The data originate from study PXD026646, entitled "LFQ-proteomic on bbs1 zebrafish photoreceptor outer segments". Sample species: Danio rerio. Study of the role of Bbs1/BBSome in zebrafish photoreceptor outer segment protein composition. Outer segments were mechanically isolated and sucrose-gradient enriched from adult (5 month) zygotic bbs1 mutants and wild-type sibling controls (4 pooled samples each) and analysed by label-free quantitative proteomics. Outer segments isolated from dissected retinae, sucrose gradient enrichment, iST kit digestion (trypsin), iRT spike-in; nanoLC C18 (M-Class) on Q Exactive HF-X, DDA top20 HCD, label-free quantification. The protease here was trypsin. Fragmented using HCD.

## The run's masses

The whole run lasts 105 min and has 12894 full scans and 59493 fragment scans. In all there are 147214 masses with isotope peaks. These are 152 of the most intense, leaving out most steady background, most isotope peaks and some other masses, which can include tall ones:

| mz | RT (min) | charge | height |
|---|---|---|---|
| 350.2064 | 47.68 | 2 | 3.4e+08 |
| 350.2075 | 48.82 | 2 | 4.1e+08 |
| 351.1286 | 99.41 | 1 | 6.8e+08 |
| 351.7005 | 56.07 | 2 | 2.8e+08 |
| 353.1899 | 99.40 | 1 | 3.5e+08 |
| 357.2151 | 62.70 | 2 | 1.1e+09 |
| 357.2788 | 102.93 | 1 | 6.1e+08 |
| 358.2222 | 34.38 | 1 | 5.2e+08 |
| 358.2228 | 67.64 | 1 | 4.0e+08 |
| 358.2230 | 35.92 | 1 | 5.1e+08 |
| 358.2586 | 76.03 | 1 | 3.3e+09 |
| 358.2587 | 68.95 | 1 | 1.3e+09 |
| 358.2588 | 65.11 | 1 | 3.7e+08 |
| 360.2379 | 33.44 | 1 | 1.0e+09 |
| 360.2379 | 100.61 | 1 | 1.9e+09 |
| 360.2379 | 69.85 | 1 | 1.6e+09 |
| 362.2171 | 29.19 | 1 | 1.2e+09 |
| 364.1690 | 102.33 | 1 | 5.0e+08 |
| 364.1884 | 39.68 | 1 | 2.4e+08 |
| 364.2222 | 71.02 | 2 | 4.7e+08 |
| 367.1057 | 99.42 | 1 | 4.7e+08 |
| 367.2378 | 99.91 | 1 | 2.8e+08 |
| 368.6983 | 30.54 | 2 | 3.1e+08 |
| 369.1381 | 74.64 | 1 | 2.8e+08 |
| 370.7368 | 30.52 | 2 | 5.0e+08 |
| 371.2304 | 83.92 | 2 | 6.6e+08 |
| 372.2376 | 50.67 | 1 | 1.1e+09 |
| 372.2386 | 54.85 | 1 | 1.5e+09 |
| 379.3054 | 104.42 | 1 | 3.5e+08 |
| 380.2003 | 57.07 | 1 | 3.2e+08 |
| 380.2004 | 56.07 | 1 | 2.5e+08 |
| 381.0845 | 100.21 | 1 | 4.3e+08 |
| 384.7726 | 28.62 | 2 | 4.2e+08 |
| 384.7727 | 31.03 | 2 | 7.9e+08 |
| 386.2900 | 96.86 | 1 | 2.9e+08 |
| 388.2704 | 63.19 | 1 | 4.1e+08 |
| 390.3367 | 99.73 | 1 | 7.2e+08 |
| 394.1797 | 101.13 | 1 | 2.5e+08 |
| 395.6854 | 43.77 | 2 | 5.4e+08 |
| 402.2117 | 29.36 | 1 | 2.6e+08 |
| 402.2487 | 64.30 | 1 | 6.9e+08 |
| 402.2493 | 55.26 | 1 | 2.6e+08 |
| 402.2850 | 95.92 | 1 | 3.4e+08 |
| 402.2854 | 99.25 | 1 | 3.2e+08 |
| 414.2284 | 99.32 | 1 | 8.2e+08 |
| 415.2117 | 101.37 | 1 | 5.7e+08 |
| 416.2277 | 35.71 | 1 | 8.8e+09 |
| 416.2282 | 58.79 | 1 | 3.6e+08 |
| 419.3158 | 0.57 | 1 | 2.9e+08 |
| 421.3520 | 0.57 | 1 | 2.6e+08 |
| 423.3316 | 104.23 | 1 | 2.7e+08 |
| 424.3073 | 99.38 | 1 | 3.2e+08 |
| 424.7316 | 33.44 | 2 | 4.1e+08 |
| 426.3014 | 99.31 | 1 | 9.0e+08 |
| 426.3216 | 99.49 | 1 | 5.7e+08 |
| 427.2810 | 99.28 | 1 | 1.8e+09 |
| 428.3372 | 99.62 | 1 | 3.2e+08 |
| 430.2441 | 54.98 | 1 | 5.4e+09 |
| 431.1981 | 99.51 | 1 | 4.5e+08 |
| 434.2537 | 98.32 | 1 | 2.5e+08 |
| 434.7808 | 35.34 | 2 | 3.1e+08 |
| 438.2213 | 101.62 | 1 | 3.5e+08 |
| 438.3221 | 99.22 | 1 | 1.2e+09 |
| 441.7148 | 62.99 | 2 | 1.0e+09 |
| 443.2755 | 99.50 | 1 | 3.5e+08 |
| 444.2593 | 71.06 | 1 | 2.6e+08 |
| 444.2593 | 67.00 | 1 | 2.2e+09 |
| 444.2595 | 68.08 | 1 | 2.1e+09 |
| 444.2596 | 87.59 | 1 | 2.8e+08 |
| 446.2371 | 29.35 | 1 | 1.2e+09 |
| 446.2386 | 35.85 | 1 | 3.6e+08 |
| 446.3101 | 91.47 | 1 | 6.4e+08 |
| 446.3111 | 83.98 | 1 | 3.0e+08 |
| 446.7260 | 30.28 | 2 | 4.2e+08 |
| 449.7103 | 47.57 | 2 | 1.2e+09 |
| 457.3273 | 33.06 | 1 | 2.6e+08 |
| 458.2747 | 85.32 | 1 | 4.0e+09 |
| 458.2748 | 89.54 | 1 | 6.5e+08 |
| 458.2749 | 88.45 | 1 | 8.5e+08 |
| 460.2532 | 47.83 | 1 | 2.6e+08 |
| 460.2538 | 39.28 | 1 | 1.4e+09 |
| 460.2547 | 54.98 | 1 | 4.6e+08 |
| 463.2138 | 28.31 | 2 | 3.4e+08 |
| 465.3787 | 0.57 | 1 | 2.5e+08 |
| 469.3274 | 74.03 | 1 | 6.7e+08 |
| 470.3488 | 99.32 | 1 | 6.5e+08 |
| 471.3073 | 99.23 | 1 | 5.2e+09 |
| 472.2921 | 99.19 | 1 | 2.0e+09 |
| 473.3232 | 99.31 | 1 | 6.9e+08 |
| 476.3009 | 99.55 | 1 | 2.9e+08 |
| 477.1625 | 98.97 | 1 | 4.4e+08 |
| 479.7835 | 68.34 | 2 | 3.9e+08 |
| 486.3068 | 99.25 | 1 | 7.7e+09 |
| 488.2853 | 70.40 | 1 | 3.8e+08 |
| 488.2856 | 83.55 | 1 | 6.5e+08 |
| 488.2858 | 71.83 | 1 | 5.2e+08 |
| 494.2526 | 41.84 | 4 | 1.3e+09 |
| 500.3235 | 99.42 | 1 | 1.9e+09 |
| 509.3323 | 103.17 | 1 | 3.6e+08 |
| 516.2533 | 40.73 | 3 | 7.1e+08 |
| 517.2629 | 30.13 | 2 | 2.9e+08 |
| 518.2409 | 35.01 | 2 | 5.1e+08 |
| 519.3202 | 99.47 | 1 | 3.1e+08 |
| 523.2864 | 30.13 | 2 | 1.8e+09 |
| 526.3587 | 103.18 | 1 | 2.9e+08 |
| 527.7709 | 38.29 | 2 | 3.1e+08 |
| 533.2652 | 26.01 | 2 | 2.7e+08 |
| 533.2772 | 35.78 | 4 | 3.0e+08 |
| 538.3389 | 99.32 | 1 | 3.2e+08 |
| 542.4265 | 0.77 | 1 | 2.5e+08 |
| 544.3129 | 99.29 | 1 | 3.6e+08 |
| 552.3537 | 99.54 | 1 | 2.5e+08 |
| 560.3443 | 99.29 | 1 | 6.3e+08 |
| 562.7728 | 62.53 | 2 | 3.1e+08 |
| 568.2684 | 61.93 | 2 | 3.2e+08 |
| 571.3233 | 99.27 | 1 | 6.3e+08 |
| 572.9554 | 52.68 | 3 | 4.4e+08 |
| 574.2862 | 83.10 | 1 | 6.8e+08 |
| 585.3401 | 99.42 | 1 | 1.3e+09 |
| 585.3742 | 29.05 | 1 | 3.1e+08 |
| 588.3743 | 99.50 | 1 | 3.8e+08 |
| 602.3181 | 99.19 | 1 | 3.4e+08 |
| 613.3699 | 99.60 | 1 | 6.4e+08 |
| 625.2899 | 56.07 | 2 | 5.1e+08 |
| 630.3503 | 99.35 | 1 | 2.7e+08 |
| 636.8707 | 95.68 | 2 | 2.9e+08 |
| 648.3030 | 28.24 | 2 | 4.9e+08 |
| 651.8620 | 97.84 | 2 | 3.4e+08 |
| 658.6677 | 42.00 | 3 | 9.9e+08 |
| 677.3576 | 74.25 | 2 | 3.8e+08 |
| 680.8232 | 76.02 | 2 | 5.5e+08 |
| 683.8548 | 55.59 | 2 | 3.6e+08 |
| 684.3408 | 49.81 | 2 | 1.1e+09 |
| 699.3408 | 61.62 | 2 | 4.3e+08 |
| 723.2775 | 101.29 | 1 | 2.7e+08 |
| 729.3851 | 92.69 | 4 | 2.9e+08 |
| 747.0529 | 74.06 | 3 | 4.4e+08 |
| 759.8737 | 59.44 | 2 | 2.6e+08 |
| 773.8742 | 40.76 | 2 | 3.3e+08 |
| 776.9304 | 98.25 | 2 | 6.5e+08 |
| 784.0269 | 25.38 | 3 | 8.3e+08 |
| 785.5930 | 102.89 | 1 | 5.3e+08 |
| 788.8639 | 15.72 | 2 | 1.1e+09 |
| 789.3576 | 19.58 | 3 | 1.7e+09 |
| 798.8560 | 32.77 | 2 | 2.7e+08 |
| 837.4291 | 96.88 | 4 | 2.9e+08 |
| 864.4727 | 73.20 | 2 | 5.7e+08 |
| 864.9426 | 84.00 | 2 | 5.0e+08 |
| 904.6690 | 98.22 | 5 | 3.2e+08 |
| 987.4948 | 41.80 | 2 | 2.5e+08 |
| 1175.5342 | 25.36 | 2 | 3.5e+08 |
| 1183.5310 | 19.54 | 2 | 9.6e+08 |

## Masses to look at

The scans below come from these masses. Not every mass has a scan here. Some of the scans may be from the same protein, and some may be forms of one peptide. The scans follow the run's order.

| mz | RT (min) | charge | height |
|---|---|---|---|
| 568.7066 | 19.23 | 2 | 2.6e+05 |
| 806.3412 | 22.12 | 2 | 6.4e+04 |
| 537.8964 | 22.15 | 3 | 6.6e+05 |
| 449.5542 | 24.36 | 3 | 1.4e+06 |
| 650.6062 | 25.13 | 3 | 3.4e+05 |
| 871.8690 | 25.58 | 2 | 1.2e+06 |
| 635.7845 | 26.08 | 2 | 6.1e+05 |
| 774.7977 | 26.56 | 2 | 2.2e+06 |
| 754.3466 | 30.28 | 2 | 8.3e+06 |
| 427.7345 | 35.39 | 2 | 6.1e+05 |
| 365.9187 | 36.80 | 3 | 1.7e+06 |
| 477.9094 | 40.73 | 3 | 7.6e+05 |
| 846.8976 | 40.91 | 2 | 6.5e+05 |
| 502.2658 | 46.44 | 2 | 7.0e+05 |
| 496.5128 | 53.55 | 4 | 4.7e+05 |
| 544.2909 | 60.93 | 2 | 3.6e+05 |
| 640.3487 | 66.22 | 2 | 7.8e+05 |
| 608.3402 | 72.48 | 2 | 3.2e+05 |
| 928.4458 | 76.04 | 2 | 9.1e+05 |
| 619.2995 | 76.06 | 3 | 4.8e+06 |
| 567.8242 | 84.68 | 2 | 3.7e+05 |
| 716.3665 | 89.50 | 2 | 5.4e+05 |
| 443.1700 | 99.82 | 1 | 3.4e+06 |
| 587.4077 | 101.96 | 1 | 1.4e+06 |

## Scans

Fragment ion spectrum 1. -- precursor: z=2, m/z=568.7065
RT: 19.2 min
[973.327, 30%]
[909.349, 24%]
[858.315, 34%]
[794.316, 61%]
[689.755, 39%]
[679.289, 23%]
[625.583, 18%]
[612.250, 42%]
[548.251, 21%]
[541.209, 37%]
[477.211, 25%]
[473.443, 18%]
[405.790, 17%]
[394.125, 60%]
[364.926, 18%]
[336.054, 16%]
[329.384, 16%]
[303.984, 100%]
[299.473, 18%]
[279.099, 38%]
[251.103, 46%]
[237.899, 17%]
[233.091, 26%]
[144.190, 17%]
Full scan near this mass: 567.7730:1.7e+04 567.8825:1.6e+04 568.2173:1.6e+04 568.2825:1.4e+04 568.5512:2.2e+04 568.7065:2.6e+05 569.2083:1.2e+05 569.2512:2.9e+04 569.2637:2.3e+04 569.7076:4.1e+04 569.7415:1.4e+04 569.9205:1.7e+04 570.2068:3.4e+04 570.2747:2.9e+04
Possible sequences: {"YDDMASC[Carbamidomethyl]M[Oxidation]K": "99%"}
Peak labels:
mz,ion
794.316,y7-CH4SO
394.125,b3
251.103,a2
612.250,y5
279.099,b2
541.209,y4
858.315,y7
973.327,y8
477.211,y4-CH4SO
909.349,y8-CH4SO
679.289,y6-CH4SO
548.251,y5-CH4SO

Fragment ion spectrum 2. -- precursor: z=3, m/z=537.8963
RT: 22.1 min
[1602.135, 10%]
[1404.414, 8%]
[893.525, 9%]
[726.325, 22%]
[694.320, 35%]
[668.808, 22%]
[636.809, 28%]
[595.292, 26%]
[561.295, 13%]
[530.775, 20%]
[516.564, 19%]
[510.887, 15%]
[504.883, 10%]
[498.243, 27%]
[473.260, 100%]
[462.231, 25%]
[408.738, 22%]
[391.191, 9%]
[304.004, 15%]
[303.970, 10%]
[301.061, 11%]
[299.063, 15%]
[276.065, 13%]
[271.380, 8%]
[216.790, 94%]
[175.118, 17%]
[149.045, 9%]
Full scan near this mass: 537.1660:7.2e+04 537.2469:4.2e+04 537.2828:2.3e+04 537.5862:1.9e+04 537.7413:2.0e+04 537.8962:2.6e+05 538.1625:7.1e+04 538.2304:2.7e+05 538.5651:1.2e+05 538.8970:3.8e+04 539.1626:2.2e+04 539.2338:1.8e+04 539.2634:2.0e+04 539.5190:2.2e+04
Possible sequences: {"C[Carbamidomethyl]DM[Oxidation]EDERVVASER": "99%"}
Peak labels:
mz,ion
473.260,y8++
636.809,y11-CH4SO++
595.292,y10++
462.231,y4
726.325,y12++
408.738,y7++
668.808,y11++
530.775,y9++
516.564,prec-CH4SO+++
175.118,y1
276.065,b2
561.295,y5
391.191,y3

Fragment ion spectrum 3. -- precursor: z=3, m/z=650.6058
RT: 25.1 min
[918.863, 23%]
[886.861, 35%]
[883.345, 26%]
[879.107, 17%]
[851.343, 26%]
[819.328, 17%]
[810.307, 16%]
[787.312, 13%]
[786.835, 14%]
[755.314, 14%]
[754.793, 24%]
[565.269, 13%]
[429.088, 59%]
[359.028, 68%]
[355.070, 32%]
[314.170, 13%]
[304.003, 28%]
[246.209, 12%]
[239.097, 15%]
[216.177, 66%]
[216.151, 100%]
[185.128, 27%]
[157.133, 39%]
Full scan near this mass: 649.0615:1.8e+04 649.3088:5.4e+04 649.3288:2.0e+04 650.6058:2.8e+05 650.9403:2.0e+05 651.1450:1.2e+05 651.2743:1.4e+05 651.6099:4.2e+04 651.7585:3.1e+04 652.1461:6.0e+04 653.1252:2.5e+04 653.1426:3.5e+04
Possible sequences: {"LAEQAERYDDM[Oxidation]ASC[Carbamidomethyl]M[Oxidation]K": "90%"}
Peak labels:
mz,ion
157.133,a2
886.861,y15-CH4SO++
185.128,b2
851.343,y14-CH4SO++
883.345,y14++
754.793,y12++
918.863,y15++
810.307,y13-NH3++
314.170,b3

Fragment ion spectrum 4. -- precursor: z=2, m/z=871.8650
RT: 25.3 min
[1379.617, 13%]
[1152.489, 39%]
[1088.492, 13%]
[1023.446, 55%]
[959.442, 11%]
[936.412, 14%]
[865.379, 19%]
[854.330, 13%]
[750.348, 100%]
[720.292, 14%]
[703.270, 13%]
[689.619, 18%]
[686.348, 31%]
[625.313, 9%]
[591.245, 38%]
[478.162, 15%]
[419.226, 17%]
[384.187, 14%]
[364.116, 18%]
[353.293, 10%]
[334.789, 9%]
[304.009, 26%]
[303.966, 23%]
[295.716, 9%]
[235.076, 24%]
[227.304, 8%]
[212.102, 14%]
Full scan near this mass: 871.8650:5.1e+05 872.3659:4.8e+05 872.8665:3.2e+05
Possible sequences: {"M[Oxidation]SENLESADPSM[Oxidation]TGNK": "99%"}
Peak labels:
mz,ion
750.348,y7
1023.446,y10
1152.489,y11
591.245,b5
686.348,y7-CH4SO
235.076,b2
865.379,y8
364.116,b3
419.226,y4
478.162,b4
720.292,b6
936.412,y9
1379.617,y13
1088.492,y11-CH4SO
703.270,b6-NH3
959.442,y10-CH4SO

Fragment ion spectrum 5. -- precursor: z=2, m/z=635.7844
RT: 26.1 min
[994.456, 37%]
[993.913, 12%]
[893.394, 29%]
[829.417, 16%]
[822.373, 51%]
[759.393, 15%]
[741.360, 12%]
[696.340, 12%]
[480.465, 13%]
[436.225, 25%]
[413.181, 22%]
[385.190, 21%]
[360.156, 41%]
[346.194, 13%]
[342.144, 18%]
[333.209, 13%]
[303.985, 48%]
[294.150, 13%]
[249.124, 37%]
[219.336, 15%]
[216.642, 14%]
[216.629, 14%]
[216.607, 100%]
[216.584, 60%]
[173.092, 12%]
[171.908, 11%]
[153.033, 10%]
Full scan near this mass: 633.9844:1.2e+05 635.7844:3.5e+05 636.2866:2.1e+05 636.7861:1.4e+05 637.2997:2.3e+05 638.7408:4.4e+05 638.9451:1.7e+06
Possible sequences: {"EFTAEQEAAM[Oxidation]K": "99%"}
Peak labels:
mz,ion
822.373,y7
360.156,b3-H2O
249.124,a2
994.456,y9
436.225,y4
294.150,y2

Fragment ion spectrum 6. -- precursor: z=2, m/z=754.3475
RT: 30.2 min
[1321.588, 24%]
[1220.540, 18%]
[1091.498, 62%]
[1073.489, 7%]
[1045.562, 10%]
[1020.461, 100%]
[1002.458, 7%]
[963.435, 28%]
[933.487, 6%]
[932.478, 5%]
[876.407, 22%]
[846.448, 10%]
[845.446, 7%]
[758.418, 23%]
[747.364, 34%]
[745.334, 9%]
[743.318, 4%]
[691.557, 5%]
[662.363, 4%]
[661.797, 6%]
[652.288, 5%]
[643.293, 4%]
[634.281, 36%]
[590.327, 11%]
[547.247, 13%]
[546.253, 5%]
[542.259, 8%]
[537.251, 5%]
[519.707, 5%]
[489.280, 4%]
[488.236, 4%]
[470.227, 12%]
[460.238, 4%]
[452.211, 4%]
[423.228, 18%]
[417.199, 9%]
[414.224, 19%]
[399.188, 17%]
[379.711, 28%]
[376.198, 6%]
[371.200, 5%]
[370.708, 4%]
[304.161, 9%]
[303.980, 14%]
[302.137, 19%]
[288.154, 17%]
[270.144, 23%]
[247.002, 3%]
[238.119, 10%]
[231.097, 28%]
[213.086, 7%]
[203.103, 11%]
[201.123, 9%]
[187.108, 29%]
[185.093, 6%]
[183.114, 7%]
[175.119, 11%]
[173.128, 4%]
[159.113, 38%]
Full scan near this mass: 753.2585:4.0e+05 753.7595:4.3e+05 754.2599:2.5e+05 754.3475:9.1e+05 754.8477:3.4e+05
Possible sequences: {"SVTEAGSELSNEER": "99%"}
Peak labels:
mz,ion
1020.461,y9
1091.498,y10
159.113,a2
634.281,y5
747.364,y6
187.108,b2
231.097,internal TE
963.435,y8
1321.588,y12
270.144,b3-H2O
876.407,y7
302.137,internal TEA
1220.540,y11
399.188,b4-H2O
288.154,b3
547.247,y4
470.227,b5-H2O
203.103,internal TE-CO
175.119,y1
201.123,internal VT
417.199,b4
304.161,y2
1002.458,y9-H2O
1073.489,y10-H2O
183.114,internal VT-H2O
213.086,internal TE-H2O
652.288,y12-H2O++
537.251,y10-H2O++
546.253,y10++
488.236,b5
743.318,b8-H2O
173.128,internal VT-CO
460.238,a5

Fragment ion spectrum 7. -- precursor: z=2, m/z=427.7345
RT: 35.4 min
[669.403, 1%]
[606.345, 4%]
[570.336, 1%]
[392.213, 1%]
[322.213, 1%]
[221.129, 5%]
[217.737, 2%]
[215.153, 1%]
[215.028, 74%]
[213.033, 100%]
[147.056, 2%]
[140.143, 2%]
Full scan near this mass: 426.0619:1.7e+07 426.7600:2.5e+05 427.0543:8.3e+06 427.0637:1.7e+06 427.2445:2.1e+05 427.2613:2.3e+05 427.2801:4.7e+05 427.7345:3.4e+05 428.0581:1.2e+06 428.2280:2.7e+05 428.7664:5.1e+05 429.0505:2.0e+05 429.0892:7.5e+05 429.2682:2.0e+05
Possible sequences: {"TFTLTGSK": "90%"}
Peak labels:
mz,ion
221.129,a2
606.345,y6
392.213,y4

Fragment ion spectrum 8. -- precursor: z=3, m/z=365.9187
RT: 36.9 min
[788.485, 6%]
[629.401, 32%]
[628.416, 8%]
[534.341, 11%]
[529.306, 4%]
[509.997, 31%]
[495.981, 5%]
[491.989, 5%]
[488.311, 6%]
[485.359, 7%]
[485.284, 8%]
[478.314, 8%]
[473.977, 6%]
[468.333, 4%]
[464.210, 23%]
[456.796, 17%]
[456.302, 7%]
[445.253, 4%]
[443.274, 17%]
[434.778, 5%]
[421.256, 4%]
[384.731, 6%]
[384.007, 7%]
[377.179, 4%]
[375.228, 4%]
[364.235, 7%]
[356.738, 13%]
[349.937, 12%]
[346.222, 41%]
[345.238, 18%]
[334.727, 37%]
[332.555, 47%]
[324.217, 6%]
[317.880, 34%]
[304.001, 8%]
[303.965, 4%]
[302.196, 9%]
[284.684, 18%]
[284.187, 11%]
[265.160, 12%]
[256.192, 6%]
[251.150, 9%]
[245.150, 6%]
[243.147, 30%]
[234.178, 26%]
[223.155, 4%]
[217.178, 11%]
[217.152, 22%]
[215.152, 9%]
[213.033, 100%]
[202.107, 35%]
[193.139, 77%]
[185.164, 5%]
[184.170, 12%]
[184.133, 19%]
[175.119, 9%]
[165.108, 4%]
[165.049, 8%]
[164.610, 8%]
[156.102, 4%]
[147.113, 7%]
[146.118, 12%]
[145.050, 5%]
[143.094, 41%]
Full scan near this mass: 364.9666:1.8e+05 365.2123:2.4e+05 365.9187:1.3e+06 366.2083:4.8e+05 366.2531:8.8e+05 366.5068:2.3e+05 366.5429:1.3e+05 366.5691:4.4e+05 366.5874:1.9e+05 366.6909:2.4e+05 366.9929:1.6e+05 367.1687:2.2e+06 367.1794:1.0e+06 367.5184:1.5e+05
Possible sequences: no peptide assigned

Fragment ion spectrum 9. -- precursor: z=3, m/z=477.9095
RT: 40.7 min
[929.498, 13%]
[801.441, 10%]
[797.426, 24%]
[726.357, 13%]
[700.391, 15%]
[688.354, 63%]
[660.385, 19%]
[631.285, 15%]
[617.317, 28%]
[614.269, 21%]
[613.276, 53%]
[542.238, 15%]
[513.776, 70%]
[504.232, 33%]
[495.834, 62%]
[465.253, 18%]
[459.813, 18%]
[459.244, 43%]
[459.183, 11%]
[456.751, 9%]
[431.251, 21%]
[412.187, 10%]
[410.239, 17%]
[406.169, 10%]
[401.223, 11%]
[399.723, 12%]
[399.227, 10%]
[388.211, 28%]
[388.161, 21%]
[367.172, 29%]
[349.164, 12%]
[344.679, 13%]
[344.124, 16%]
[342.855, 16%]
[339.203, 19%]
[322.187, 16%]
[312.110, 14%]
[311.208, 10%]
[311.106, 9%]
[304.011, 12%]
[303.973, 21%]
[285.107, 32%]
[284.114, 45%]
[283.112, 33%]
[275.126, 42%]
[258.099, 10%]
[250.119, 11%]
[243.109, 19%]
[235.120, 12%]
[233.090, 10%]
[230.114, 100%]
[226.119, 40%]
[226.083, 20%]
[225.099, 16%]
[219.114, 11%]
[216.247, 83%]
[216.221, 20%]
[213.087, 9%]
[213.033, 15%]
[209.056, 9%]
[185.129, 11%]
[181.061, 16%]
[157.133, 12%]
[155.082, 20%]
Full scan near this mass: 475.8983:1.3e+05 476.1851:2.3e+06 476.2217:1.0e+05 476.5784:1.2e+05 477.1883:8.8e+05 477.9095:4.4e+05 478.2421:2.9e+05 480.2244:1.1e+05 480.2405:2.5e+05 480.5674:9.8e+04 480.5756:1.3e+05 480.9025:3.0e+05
Possible sequences: not identified

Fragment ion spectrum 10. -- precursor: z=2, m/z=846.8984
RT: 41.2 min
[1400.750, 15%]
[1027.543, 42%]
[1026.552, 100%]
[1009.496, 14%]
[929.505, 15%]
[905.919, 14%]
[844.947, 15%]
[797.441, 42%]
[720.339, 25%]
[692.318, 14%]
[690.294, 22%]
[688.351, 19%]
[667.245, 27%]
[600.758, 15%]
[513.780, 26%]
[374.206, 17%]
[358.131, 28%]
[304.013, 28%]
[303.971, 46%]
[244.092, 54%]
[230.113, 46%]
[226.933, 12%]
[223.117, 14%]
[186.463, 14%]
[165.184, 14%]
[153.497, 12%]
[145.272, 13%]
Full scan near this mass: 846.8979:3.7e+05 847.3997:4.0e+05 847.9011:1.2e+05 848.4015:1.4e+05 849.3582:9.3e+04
Possible sequences: no confident match

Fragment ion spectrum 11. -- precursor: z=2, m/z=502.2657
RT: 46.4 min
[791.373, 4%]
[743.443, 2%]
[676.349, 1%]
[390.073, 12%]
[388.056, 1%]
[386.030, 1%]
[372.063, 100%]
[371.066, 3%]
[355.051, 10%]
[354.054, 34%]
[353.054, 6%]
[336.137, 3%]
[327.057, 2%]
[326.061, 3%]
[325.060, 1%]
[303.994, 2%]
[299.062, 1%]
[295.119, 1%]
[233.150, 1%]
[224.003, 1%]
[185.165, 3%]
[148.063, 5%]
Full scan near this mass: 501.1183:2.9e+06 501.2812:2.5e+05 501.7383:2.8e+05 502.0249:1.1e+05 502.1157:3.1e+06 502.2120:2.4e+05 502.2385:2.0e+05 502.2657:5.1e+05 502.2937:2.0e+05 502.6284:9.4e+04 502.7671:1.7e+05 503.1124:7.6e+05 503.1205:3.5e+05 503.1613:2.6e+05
Possible sequences: {"LVDVIC[Carbamidomethyl]ER": "90%"}
Peak labels:
mz,ion
791.373,y6
185.165,a2
676.349,y5

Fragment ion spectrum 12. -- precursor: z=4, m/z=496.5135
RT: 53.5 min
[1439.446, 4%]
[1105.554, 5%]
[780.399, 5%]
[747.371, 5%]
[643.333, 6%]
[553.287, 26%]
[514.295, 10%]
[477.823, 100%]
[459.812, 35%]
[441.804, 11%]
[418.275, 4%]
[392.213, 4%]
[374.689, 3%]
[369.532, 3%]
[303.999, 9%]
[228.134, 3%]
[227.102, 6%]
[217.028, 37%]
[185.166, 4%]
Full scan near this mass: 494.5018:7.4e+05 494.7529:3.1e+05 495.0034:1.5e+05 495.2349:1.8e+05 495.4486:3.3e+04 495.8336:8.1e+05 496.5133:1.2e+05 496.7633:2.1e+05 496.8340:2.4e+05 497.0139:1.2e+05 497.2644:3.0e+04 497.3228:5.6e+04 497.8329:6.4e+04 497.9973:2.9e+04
Possible sequences: {"QPHTISTIPEVHEPLER": "90%"}
Peak labels:
mz,ion
553.287,y9++
514.295,y4
643.333,y5
1105.554,y9
747.371,b7-H2O
780.399,y6
374.689,b7-NH3++

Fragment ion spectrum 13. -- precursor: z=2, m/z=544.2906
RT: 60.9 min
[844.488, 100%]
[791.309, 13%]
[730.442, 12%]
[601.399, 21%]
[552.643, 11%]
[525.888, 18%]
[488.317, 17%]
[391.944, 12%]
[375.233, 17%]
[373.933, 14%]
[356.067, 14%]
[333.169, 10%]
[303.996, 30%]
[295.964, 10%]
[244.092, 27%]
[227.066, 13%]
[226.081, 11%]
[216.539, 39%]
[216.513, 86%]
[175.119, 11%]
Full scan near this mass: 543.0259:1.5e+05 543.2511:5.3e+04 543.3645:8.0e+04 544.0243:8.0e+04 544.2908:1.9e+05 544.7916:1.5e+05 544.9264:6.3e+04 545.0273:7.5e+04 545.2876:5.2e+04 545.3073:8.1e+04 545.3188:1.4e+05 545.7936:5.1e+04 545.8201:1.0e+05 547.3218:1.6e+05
Possible sequences: {"DQGGELLSLR": "99%"}
Peak labels:
mz,ion
844.488,y8
244.092,b2
601.399,y5
488.317,y4
375.233,y3
227.066,b2-NH3
730.442,y6
226.081,b2-H2O
175.119,y1

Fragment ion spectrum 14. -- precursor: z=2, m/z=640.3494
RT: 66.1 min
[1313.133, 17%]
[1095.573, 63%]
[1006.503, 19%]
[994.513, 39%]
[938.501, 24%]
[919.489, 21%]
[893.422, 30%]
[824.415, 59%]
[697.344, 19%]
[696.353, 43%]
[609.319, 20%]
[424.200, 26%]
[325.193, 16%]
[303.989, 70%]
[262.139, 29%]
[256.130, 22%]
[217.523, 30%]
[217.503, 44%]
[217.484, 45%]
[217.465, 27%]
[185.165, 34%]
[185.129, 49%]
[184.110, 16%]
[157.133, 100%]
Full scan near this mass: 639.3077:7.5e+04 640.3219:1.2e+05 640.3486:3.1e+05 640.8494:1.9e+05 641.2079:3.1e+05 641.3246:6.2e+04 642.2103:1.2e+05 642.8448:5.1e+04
Possible sequences: {"AITGLQSFTVDK": "99%"}
Peak labels:
mz,ion
157.133,a2
1095.573,y10
824.415,y7
185.129,b2
696.353,y6
994.513,y9
262.139,y2
919.489,b9
609.319,y5
325.193,b4-H2O

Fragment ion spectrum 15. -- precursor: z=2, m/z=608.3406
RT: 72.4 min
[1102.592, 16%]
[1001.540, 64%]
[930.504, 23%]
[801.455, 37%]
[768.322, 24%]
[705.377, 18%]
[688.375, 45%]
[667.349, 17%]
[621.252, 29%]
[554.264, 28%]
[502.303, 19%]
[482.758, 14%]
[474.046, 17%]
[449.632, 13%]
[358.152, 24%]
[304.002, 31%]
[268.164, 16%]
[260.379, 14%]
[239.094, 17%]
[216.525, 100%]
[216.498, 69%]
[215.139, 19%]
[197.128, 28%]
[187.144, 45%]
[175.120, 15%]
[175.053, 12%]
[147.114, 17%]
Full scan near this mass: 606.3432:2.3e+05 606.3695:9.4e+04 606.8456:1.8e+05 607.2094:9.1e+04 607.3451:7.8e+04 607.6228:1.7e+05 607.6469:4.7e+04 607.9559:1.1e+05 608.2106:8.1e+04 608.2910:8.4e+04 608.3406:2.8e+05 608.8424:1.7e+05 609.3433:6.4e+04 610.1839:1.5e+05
Possible sequences: {"LTAELWNAGIK": "99%"}
Peak labels:
mz,ion
1001.540,y9
187.144,a2
688.375,y6
801.455,y7
197.128,b2-H2O
930.504,y8
502.303,y5
215.139,b2
147.114,y1
268.164,b3-H2O
1102.592,y10

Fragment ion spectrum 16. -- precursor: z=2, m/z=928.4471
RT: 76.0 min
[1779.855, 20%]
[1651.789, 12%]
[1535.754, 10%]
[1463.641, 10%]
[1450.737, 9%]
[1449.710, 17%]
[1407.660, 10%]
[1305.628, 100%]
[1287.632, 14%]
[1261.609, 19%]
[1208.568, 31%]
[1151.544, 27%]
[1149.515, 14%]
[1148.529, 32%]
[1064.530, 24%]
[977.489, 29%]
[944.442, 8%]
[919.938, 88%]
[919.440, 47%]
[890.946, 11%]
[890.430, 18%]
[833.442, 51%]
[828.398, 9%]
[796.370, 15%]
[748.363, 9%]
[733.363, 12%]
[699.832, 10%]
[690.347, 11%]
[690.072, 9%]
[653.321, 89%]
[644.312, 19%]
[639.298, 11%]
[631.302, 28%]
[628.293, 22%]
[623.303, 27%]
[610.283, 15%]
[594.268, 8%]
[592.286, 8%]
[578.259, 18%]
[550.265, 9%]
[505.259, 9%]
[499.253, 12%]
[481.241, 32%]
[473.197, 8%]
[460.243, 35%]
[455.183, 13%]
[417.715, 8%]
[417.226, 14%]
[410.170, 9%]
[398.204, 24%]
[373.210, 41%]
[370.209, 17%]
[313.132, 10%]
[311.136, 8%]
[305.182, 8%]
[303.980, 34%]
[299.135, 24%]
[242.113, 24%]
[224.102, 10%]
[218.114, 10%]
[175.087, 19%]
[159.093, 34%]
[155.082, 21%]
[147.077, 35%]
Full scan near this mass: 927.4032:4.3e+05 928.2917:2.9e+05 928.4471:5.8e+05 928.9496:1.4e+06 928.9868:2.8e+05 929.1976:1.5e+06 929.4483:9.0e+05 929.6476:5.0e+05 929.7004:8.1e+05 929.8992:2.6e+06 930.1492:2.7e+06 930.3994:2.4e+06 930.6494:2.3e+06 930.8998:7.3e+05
Possible sequences: {"QLSEHLGFEYFEASAK": "90%"}
Peak labels:
mz,ion
919.938,prec-NH3++
919.440,prec-H2O++
1148.529,y10
631.302,y11++
1261.609,y11
578.259,b5-NH3
690.347,b6-H2O
1463.641,b12-NH3
699.832,y12++
505.259,y5
748.363,b7-NH3
305.182,y3
594.268,b10-NH3++
944.442,y8

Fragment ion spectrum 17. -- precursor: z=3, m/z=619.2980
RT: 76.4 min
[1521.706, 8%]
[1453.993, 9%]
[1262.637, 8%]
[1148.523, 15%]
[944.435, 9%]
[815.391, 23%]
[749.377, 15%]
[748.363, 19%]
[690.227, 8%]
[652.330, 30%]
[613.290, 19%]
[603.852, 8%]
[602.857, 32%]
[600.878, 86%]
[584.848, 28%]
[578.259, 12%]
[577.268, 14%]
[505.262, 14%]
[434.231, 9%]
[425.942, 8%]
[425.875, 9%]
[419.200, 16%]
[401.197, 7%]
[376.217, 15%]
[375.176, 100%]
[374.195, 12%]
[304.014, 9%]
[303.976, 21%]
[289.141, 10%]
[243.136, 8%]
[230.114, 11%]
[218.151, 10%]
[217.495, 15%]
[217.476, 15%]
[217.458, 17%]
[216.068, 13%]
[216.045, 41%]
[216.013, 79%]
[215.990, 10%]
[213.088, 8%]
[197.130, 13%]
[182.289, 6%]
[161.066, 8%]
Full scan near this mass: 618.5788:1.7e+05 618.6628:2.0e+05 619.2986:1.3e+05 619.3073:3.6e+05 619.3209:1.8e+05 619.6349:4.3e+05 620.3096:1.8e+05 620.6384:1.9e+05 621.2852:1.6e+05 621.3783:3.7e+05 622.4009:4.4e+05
Same neutral mass as scan 16, in a different charge state and at about the same time. The peaks in common include scan 16's y5, y8 and y10.
Possible sequences: {"QLSEHLGFEYFEASAK": "90%"}
Peak labels:
mz,ion
652.330,y6
815.391,y7
613.290,prec-H2O+++
748.363,b7-NH3
1148.523,y10
376.217,y4
577.268,b5-H2O
505.262,y5
374.195,b7-H2O++
578.259,b5-NH3
230.114,internal ASA
218.151,y2
289.141,b5-H2O++
944.435,y8

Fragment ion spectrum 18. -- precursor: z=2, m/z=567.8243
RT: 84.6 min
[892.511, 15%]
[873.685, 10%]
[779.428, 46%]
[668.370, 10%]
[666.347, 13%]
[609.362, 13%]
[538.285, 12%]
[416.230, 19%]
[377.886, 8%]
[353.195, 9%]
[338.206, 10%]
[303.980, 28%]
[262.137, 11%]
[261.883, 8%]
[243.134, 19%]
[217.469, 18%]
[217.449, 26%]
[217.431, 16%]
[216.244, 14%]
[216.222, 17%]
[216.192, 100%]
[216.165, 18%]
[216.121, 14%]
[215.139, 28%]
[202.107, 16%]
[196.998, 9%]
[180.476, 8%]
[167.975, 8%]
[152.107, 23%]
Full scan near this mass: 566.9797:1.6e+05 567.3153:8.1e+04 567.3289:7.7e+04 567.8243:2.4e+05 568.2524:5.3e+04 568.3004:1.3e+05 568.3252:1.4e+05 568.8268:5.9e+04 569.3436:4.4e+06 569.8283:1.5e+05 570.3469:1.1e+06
Possible sequences: {"ELILQYLDK": "99%"}
Peak labels:
mz,ion
779.428,y6
215.139,a2
243.134,b2
892.511,y7
666.347,y5
538.285,y4
262.137,y2
338.206,b3-H2O

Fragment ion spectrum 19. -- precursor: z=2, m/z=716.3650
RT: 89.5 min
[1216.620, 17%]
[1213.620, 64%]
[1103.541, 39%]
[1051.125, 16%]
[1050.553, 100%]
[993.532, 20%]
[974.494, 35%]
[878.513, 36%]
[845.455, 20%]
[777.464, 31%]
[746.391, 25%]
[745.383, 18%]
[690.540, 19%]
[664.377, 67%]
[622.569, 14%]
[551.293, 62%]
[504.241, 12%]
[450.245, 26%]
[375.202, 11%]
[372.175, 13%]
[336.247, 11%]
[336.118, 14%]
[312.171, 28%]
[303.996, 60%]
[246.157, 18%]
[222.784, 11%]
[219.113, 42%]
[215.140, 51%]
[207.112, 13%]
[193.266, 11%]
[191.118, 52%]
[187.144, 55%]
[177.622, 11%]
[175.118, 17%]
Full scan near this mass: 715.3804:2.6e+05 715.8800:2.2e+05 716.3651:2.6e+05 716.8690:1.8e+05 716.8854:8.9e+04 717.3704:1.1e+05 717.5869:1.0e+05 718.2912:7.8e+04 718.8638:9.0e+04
Possible sequences: {"AFYGDTLITGFAR": "99%"}
Peak labels:
mz,ion
1050.553,y10
664.377,y6
1213.620,y11
551.293,y5
187.144,internal TL-CO
191.118,a2
215.140,internal TL
219.113,b2
878.513,y8
777.464,y7
450.245,y4
993.532,y9
246.157,y2
175.118,y1
336.118,internal YGD

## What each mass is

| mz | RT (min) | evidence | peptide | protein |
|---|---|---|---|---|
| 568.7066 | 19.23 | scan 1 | YDDMASC[Carbamidomethyl]M[Oxidation]K | ywhaqb |
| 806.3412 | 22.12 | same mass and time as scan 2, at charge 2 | C[Carbamidomethyl]DM[Oxidation]EDERVVASER | rab3ab |
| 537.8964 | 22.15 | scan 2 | C[Carbamidomethyl]DM[Oxidation]EDERVVASER | rab3ab |
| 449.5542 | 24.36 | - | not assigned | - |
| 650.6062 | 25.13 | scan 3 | LAEQAERYDDM[Oxidation]ASC[Carbamidomethyl]M[Oxidation]K | ywhaqb |
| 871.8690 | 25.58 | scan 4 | M[Oxidation]SENLESADPSM[Oxidation]TGNK | rab3aa |
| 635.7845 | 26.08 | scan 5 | EFTAEQEAAM[Oxidation]K | mccc2 |
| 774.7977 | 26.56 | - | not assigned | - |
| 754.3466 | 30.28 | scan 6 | SVTEAGSELSNEER | ywhaqb |
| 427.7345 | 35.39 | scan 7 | TFTLTGSK | gcdhb |
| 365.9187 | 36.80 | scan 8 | not assigned | - |
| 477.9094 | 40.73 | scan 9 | not assigned | - |
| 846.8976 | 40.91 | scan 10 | not assigned | - |
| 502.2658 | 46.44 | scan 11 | LVDVIC[Carbamidomethyl]ER | rab3aa |
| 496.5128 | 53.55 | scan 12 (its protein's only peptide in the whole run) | QPHTISTIPEVHEPLER | si:ch211-207l14.1 (rests on one peptide) |
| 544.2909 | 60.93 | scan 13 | DQGGELLSLR | hars |
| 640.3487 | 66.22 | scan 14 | AITGLQSFTVDK | gcdhb |
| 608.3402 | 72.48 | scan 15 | LTAELWNAGIK | hars |
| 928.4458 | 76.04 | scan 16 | QLSEHLGFEYFEASAK | rab3ab |
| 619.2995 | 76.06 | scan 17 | QLSEHLGFEYFEASAK | rab3ab |
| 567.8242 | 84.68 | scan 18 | ELILQYLDK | si:ch211-31o18.2 |
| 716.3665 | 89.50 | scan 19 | AFYGDTLITGFAR | mccc2 |
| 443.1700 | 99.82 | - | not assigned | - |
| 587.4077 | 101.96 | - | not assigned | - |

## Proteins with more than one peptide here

- Scans 1, 3 and 6: 3 peptides of 14-3-3 protein theta (ywhaqb, Q803M8). These scans cover residues 12-41 of its 245 residues.
- Scans 2, 16 and 17: 2 peptides of Ras-related protein Rab-3 (rab3ab, Q5RGB5). These scans cover residues 137-149 and 152-167 of its 220 residues.
- Scans 4 and 11: 2 peptides of Ras-related protein Rab-3 (rab3aa, Q6DHJ2). These scans cover residues 179-202 of its 220 residues.
- Scans 5 and 19: 2 peptides of Methylcrotonoyl-CoA carboxylase beta chain, mitochondrial (mccc2, Q6NWI5). These scans cover residues 352-364 and 499-509 of its 566 residues.
- Scans 7 and 14: 2 peptides of Glutaryl-CoA dehydrogenase b isoform X1 (gcdhb, A0AC58IPB9). These scans cover residues 205-212 and 429-440 of its 440 residues.
- Scans 13 and 15: 2 peptides of Histidine--tRNA ligase (hars, E9QI36). These scans cover residues 119-128 and 437-447 of its 513 residues.